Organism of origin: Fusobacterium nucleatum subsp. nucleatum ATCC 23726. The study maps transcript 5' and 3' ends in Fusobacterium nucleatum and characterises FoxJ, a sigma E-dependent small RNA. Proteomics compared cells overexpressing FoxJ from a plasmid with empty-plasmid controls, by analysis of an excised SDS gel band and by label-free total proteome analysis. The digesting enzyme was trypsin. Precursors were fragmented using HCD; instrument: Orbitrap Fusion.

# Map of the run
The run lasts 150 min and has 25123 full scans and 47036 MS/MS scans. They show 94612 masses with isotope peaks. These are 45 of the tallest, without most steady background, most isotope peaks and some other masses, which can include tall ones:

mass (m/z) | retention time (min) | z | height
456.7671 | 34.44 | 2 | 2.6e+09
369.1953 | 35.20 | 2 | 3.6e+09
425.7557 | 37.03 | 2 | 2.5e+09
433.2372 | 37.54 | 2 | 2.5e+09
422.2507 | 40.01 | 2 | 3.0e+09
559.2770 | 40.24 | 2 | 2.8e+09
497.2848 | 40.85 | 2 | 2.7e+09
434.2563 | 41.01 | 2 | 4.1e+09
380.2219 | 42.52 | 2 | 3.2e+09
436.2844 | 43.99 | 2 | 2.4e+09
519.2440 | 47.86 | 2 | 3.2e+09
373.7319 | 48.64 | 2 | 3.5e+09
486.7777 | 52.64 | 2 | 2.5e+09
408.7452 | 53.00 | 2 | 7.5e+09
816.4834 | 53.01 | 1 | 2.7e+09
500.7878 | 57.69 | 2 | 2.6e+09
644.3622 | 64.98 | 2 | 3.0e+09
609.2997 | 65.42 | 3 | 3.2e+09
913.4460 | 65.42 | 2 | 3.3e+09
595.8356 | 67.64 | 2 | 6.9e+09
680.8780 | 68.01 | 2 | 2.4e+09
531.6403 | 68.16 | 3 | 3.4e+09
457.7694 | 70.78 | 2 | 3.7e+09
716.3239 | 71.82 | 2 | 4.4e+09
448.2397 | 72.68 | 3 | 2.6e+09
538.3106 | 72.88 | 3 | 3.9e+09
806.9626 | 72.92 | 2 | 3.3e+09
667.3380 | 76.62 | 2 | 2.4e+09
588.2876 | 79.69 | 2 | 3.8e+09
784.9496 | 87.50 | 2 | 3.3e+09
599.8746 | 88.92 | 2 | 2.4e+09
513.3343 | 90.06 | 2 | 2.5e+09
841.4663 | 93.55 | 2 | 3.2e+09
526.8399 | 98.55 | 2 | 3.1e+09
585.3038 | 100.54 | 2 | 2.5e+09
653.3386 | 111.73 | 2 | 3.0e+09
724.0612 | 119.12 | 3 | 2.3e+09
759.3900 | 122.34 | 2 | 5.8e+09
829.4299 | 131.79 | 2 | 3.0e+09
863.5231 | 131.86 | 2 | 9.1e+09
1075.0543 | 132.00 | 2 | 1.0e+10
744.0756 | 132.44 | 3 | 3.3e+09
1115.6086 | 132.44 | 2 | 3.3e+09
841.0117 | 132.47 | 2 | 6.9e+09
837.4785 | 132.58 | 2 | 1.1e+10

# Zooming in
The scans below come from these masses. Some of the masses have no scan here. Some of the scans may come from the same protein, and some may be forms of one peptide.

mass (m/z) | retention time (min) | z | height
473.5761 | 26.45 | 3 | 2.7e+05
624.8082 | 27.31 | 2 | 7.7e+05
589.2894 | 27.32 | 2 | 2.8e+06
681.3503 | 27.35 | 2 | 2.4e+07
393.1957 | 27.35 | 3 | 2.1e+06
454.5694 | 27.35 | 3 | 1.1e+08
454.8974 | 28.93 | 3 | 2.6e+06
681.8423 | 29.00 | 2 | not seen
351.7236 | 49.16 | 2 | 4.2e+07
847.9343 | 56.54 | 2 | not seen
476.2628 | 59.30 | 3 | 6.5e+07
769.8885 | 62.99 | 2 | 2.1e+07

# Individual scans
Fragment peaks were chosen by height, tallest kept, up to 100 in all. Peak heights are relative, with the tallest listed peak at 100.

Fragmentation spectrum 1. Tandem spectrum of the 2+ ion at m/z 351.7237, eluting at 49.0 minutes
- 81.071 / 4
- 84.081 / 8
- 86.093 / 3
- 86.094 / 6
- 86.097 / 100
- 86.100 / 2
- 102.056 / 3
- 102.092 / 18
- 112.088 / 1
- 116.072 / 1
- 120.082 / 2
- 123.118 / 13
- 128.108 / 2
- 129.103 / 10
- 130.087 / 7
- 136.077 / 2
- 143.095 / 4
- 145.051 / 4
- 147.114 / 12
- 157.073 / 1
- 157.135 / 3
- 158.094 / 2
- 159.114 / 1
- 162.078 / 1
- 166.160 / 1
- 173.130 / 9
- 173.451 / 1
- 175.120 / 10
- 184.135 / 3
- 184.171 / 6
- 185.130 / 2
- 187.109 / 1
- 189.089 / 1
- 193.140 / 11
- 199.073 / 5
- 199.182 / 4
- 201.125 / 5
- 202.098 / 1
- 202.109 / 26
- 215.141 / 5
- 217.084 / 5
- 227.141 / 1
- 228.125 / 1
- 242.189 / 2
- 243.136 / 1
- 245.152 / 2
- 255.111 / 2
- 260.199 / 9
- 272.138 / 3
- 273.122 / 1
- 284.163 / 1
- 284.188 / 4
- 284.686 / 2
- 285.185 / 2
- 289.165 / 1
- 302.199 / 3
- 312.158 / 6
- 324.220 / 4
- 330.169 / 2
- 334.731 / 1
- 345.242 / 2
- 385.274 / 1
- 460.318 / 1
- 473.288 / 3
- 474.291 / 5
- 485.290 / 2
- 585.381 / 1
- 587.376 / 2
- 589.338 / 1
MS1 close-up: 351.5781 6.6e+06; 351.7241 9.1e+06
Peak annotations: -
Proposed sequence: no reliable match

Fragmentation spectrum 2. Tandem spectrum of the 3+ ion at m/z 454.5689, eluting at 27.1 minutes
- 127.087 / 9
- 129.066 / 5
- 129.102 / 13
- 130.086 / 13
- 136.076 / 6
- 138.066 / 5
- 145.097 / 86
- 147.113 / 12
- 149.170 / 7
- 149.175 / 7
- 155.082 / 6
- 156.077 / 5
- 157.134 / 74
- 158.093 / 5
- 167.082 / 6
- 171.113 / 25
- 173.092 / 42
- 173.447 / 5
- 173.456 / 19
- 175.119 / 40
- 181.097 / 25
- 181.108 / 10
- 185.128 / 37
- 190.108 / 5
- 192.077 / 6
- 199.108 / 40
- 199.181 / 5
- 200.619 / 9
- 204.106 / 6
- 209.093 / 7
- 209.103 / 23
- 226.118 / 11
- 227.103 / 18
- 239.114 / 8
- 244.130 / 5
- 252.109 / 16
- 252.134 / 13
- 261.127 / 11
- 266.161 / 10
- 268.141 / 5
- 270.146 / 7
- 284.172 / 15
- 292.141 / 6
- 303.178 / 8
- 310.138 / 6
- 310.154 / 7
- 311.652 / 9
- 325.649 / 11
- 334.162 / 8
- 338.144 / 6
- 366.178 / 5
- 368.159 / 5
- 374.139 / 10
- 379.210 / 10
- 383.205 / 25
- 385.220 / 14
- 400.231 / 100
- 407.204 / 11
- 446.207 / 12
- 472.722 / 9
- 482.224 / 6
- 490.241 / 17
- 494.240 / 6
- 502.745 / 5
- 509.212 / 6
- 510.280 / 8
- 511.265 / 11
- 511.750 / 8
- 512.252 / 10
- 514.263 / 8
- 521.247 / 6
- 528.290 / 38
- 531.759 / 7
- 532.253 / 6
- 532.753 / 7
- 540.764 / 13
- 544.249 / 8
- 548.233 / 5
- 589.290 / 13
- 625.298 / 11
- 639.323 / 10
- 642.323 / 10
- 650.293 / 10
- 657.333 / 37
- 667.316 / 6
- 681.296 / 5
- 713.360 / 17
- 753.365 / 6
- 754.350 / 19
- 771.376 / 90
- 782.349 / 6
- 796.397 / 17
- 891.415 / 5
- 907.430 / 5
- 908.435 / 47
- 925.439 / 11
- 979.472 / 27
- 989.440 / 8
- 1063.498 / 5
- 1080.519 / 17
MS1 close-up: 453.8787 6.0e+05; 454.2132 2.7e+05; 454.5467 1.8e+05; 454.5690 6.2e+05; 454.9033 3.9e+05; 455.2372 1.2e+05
Peak annotations:
175.12	y1
303.18	y2
400.23	y3
200.62	y3++
528.29	y4
657.33	y5
771.38	y6
908.44	y7
979.47	y8
490.24	y8++
1080.52	y9
540.76	y9++
589.29	y10++
185.13	b2
158.09	y1-NH3
383.21	y3-NH3
510.28	y4-H2O
511.27	y4-NH3
639.32	y5-H2O
753.37	y6-H2O
754.35	y6-NH3
891.42	y7-NH3
446.21	y7-NH3++
1063.50	y9-NH3
531.76	y9-H2O++
532.25	y9-NH3++
157.13	a2
145.10	internal-TA-CO
155.08	internal-TA-H2O
171.11	internal-PT-CO
173.09	internal-TA
181.10	internal-PT-H2O
181.11	internal-AH-CO
199.11	internal-PT
209.10	internal-AH
226.12	internal-QP
252.11	internal-HN
252.13	internal-APT-H2O
270.15	internal-APT
292.14	internal-TAH-H2O
310.15	internal-TAH
407.20	internal-PTAH
509.21	internal-HNEQ
521.25	internal-PTAHN
650.29	internal-PTAHNE
532.75	y9-NH3++ M+1
Proposed sequence: IAPTAHNEQPQR
How sure: near certain

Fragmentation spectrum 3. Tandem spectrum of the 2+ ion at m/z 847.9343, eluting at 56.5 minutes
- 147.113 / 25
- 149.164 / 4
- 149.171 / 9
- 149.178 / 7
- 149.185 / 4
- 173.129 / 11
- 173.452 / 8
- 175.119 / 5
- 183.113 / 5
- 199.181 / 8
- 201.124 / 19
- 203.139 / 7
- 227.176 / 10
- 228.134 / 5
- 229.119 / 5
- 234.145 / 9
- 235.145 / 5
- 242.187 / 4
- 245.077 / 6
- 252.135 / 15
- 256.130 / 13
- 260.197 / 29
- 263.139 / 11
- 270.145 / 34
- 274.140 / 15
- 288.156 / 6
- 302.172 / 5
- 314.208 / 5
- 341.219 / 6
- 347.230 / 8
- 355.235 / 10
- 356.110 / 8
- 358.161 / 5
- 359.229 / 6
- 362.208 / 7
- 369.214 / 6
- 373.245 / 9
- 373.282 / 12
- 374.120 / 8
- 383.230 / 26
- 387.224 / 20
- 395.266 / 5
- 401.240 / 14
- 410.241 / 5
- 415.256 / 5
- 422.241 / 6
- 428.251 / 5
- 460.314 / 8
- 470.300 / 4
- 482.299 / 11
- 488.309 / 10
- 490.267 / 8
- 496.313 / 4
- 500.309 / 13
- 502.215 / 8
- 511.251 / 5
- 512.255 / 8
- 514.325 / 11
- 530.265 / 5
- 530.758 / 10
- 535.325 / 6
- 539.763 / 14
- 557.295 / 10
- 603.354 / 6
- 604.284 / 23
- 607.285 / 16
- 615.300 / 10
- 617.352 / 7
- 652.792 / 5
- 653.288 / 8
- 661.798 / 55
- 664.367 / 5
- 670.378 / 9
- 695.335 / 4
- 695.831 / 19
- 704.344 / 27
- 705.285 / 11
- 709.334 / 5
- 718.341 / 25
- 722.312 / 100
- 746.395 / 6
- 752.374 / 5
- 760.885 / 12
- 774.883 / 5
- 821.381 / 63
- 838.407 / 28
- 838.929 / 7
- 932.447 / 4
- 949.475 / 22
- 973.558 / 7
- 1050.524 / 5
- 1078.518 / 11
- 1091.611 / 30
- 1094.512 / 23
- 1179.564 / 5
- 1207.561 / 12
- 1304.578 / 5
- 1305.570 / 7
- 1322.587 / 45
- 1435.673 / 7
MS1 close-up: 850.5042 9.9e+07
Peak annotations:
147.11	y1
260.20	y2
373.28	y3
488.31	y4
617.35	y5
746.40	y6
973.56	y8
607.29	b5
722.31	b6
821.38	b7
949.48	b8
1078.52	b9
539.76	b9++
1207.56	b10
604.28	b10++
1322.59	b11
661.80	b11++
1435.67	b12
718.34	b12++
774.88	b13++
242.19	y2-H2O
470.30	y4-H2O
760.89	y13-H2O++
705.29	b6-NH3
932.45	b8-NH3
530.76	b9-H2O++
1304.58	b11-H2O
1305.57	b11-NH3
652.79	b11-H2O++
653.29	b11-NH3++
709.33	b12-H2O++
1050.52	a9
1179.56	a10
838.93	precursor-H2O++
199.18	internal-IL-CO
201.12	internal-DI-CO
227.18	internal-IL
229.12	internal-DI
245.08	internal-ED
356.11	internal-EED-H2O
358.16	internal-EDI
374.12	internal-EED
502.22	internal-KEED
Proposed sequence: RYSAEDVKEEDILK
How sure: near certain

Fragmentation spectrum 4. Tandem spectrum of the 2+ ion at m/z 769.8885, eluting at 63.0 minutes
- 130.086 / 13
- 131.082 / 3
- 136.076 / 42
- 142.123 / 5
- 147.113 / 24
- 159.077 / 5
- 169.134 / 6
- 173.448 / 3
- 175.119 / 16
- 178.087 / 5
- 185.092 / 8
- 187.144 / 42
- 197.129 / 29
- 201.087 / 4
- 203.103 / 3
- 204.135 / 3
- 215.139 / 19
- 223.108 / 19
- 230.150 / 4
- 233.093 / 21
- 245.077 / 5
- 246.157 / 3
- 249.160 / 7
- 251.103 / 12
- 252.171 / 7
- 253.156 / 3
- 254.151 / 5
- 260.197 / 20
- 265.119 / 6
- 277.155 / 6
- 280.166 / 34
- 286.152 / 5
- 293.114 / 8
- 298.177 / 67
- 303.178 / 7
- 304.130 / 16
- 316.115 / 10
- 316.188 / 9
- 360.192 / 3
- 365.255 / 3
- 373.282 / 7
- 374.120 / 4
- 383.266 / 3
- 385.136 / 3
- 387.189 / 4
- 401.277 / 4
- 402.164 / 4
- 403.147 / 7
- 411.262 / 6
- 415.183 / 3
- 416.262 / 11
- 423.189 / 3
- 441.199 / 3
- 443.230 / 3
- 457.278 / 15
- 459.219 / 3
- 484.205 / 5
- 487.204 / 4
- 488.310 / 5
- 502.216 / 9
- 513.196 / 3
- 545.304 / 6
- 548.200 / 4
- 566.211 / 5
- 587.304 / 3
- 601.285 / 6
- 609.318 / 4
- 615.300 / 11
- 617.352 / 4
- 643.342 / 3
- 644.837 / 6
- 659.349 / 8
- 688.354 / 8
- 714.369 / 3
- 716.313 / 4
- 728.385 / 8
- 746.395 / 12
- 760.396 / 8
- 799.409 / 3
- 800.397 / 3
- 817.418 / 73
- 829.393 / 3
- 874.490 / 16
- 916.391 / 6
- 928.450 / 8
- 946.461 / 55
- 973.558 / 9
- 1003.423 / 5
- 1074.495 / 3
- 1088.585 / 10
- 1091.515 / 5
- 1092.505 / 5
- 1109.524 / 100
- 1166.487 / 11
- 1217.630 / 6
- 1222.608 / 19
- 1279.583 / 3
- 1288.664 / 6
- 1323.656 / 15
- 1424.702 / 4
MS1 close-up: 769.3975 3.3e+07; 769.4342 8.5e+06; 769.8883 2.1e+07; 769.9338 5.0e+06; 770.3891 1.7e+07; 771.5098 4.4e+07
Relative to scan 3, the neutral mass is about 156.09 Da lighter. Shared peaks include scan 3's y1, y2, y3, y4, y5, y6 and y8. Shifted by that mass: that scan's b6 to 566.21 (b5 here), b11 to 1166.49 (b10 here), b12 to 1279.58 (b11 here).
Peak annotations:
147.11	y1
260.20	y2
373.28	y3
488.31	y4
617.35	y5
746.40	y6
874.49	y7
973.56	y8
1088.59	y9
1217.63	y10
609.32	y10++
1288.66	y11
644.84	y11++
688.35	y12++
251.10	b2
566.21	b5
1166.49	b10
1279.58	b11
130.09	y1-NH3
728.39	y6-H2O
233.09	b2-H2O
304.13	b3-H2O
548.20	b5-H2O
223.11	a2
316.12	internal-AED
374.12	internal-EED
387.19	internal-KEE
403.15	internal-SAED
415.18	internal-AEDV
487.20	internal-EEDI
502.22	internal-KEED
136.08	immonium Y
Proposed sequence: YSAEDVKEEDILK
How sure: very likely
Another precursor seems to contribute: ITTIYEGTNEIQR, 2+, precursor 769.40. Ions: y1 175.12, b2 215.14, y2 303.18, b3 316.19, y3 416.26, y4 545.30, y5 659.35, y6 760.40, y7 817.42, y8 946.46, y9 1109.52, y10 1222.61, y11 1323.66, y12 1424.70

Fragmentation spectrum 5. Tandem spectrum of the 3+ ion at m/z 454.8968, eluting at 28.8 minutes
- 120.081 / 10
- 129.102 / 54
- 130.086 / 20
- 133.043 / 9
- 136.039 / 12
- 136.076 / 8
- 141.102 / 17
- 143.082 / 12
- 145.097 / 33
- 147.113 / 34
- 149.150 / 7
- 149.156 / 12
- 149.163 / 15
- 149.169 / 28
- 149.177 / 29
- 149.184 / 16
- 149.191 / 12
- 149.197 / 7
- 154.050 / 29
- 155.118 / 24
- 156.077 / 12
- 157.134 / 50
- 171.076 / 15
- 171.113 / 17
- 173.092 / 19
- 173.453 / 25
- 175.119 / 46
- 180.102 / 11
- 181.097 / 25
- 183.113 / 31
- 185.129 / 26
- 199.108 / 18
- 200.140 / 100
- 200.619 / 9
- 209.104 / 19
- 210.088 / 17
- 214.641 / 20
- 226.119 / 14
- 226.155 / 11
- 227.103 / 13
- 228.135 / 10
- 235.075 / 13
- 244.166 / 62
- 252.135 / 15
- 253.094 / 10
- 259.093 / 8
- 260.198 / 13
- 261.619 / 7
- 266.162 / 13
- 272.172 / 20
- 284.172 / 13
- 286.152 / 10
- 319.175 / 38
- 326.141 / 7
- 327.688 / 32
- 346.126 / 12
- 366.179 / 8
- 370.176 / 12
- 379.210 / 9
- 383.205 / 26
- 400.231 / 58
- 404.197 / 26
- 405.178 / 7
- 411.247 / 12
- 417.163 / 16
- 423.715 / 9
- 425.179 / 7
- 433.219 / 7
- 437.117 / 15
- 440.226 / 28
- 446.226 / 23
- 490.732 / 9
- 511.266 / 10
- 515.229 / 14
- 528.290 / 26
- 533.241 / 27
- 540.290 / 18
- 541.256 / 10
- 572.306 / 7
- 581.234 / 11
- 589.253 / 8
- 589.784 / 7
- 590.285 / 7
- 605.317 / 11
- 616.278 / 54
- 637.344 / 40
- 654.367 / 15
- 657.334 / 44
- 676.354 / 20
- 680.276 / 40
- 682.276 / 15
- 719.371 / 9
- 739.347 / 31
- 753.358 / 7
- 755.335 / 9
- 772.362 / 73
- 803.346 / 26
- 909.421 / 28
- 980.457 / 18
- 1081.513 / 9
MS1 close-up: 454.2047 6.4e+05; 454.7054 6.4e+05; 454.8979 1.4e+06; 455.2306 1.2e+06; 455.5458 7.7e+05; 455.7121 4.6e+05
Compared with scan 2, this peptide measures about 0.98 Da heavier. Recurring here: scan 2's b2, y1, y3, y3++, y4 and y5. Shifted by that mass, divided by the ion's charge: that scan's y6 to 772.36, y7 to 909.42, y8 to 980.46, y8++ to 490.73, y9 to 1081.51.
Peak annotations:
175.12	y1
400.23	y3
200.62	y3++
528.29	y4
657.33	y5
772.36	y6
909.42	y7
980.46	y8
490.73	y8++
1081.51	y9
541.26	y9++
589.78	y10++
185.13	b2
286.15	y2-NH3
383.21	y3-NH3
511.27	y4-NH3
755.34	y6-NH3
157.13	a2
425.18	internal-TAHN(deam)
590.29	y10++ M+1
Proposed sequence: IAPTAHN(deam)EQPQR
How sure: near certain

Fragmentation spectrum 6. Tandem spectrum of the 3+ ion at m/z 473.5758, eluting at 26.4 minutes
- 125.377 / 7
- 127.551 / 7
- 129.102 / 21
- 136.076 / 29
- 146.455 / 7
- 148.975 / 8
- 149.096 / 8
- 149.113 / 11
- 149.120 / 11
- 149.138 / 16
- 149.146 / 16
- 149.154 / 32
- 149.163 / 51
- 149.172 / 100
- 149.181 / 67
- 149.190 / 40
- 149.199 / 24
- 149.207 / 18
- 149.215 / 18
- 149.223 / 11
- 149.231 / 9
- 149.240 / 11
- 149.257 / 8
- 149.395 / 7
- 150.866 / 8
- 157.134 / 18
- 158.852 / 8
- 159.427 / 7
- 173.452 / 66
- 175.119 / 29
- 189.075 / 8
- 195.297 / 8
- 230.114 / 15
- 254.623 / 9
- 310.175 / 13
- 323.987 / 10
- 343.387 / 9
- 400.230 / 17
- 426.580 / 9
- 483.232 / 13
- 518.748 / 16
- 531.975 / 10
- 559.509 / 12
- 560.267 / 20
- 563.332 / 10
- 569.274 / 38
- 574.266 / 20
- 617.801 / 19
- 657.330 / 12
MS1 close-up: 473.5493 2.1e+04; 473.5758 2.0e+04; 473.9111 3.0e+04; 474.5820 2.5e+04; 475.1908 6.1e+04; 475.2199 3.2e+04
Compared with scan 2, this peptide measures about 57.02 Da heavier. Recurring here: that scan's y1, y3 and y5. Shifted by that mass, divided by the ion's charge: scan 2's y8++ to 518.75, y9++ to 569.27, y10++ to 617.80.
Peak annotations:
175.12	y1
400.23	y3
657.33	y5
483.23	y7++
518.75	y8++
569.27	y9++
617.80	y10++
560.27	y9-H2O++
157.13	a2
Proposed sequence: IAPTAH(cam)NEQPQR
How sure: likely

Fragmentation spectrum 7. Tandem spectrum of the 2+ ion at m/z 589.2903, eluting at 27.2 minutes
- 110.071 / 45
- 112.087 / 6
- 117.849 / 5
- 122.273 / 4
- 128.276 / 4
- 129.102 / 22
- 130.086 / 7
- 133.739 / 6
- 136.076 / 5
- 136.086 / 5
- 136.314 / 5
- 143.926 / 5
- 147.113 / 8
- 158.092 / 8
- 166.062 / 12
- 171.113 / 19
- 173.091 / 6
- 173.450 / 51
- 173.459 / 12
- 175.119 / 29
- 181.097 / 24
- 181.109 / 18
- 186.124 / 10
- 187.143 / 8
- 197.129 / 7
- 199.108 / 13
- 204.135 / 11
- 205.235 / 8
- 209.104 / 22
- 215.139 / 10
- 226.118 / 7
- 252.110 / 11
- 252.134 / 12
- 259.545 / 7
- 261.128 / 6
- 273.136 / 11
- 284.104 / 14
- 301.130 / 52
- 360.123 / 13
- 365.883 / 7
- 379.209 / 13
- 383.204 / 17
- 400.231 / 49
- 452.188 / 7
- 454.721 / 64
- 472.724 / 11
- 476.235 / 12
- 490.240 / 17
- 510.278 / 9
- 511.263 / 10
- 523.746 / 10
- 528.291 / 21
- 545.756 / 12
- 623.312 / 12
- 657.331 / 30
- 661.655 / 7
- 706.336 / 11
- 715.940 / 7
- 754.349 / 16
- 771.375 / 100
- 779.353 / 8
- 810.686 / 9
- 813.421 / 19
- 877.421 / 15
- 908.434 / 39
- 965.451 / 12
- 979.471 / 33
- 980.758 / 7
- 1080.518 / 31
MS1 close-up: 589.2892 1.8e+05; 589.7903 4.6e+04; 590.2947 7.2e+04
Relative to scan 2, this peptide measures about 184.12 Da lighter. The two peak together, so the shorter may have broken off the longer in the ion source. The peaks in common include scan 2's y3, y4, y5, y6, y7, y8, y8++ and y9.
Peak annotations:
175.12	y1
400.23	y3
528.29	y4
657.33	y5
771.38	y6
908.43	y7
454.72	y7++
979.47	y8
490.24	y8++
1080.52	y9
199.11	b2
261.13	b5++
158.09	y1-NH3
383.20	y3-NH3
510.28	y4-H2O
511.26	y4-NH3
754.35	y6-NH3
181.10	b2-H2O
252.13	b3-H2O
171.11	a2
173.09	internal-TA
181.11	internal-AH-CO
209.10	internal-AH
226.12	internal-QP
252.11	internal-HN
452.19	internal-AHNE
110.07	immonium H
112.09	immonium R-NH3
Proposed sequence: PTAHNEQPQR
How sure: near certain

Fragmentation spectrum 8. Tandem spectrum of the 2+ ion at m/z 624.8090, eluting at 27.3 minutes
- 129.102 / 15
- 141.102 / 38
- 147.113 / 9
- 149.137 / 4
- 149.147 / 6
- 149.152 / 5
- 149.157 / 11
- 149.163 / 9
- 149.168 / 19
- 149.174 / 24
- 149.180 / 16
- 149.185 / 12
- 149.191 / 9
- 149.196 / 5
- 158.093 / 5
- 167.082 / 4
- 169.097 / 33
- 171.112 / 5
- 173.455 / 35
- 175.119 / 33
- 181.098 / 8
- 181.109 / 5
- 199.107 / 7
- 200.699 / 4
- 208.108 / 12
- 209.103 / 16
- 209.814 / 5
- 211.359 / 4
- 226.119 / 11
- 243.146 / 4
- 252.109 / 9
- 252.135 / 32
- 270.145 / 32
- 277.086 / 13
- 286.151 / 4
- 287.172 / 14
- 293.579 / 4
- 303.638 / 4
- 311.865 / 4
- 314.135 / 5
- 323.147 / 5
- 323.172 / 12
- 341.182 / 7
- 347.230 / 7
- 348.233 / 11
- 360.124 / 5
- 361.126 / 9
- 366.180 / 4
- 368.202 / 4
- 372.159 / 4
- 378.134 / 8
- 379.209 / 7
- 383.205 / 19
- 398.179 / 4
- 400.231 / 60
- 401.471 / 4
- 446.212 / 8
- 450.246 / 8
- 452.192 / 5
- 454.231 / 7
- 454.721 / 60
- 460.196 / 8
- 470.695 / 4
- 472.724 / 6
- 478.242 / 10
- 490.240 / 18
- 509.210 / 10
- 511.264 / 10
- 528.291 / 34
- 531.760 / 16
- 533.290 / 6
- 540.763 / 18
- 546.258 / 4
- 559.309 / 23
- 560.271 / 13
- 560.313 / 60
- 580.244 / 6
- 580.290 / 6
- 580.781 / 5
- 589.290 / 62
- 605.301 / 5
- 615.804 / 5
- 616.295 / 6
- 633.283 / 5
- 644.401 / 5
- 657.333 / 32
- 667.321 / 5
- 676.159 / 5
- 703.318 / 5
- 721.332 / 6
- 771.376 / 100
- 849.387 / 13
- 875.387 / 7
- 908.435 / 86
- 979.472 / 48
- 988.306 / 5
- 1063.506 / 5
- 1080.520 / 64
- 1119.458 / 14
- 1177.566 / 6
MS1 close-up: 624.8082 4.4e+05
Against scan 7, this peptide measures about 71.04 Da heavier. The two peak together, so the shorter may have broken off the longer in the ion source. Shared peaks include scan 7's y4, y5, y6, y7, y7++, y8, y8++ and y9. Moved by the same mass: scan 7's b2 to 270.15 (b3 here).
Peak annotations:
175.12	y1
400.23	y3
528.29	y4
657.33	y5
771.38	y6
908.44	y7
454.72	y7++
979.47	y8
490.24	y8++
1080.52	y9
540.76	y9++
1177.57	y10
589.29	y10++
169.10	b2
270.15	b3
341.18	b4
478.24	b5
721.33	b7
849.39	b8
158.09	y1-NH3
286.15	y2-NH3
383.21	y3-NH3
511.26	y4-NH3
446.21	y7-NH3++
531.76	y9-H2O++
580.29	y10-H2O++
580.78	y10-NH3++
252.14	b3-H2O
323.17	b4-H2O
703.32	b7-H2O
141.10	a2
450.25	a5
615.80	precursor-H2O++
616.30	precursor-NH3++
171.11	internal-PT-CO
181.10	internal-PT-H2O
181.11	internal-AH-CO
199.11	internal-PT
209.10	internal-AH
226.12	internal-QP
252.11	internal-HN
323.15	internal-AHN
452.19	internal-AHNE
509.21	internal-HNEQ
Proposed sequence: APTAHNEQPQR
How sure: near certain

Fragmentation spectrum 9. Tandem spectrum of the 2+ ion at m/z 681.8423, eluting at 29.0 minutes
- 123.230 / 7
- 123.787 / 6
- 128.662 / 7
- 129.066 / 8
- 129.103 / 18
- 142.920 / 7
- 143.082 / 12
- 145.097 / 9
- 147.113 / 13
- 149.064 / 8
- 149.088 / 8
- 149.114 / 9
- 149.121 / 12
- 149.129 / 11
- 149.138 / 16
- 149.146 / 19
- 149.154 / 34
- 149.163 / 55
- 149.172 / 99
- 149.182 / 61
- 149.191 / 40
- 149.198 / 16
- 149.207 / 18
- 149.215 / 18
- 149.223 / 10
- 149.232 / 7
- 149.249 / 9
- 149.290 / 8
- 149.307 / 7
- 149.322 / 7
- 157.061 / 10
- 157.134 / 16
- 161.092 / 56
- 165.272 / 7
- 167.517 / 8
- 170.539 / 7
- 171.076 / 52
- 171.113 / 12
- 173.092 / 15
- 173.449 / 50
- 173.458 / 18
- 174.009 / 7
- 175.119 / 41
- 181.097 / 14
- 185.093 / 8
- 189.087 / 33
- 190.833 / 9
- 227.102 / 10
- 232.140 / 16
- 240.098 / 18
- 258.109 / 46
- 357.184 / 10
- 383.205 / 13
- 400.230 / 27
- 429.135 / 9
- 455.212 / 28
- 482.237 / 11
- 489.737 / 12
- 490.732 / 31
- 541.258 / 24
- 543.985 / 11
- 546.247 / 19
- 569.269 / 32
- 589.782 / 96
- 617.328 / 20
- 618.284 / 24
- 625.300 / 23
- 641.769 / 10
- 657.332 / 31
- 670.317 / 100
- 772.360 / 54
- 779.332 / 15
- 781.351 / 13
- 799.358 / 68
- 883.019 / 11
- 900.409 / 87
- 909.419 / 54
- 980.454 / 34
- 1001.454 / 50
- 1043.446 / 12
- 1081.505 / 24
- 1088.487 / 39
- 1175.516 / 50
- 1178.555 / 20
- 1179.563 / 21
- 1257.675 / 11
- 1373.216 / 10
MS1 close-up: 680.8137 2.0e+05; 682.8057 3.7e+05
The same neutral mass as scan 5, in a different charge state and at about the same time. The peaks in common include scan 5's y5, y6, y7, y8, y8++, y9, y9++ and y10++.
Peak annotations:
175.12	y1
400.23	y3
657.33	y5
772.36	y6
909.42	y7
455.21	y7++
980.45	y8
490.73	y8++
1081.51	y9
541.26	y9++
1178.56	y10
589.78	y10++
625.30	y11++
383.21	y3-NH3
157.13	a2
1179.56	y10 M+1
Proposed sequence: IAPTAHN(deam)EQPQR
How sure: near certain

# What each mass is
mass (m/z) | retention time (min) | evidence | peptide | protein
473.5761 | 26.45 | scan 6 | IAPTAH(cam)NEQPQR (uncertain) | Nitroreductase family protein (D5RB49), if the peptide is right
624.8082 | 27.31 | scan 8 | APTAHNEQPQR | Nitroreductase family protein (D5RB49)
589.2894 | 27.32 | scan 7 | PTAHNEQPQR | Nitroreductase family protein (D5RB49)
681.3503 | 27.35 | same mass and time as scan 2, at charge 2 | IAPTAHNEQPQR | Nitroreductase family protein (D5RB49)
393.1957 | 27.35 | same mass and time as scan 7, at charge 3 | PTAHNEQPQR | Nitroreductase family protein (D5RB49)
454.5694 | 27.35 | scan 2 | IAPTAHNEQPQR | Nitroreductase family protein (D5RB49)
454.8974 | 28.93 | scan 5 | IAPTAHN(deam)EQPQR | Nitroreductase family protein (D5RB49)
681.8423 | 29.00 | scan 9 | IAPTAHN(deam)EQPQR | Nitroreductase family protein (D5RB49)
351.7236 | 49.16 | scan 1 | no label | -
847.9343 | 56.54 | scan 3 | RYSAEDVKEEDILK | Nitroreductase family protein (D5RB49)
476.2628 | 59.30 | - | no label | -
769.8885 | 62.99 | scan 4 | YSAEDVKEEDILK | Nitroreductase family protein (D5RB49)

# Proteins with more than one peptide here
- Scans 2, 3, 4, 5, 7, 8 and 9: 5 peptides of Nitroreductase family protein (HMPREF0397_0434, D5RB49). These scans cover residues 15-28 and 35-46 of its 171 residues. Scan 6 may belong here too.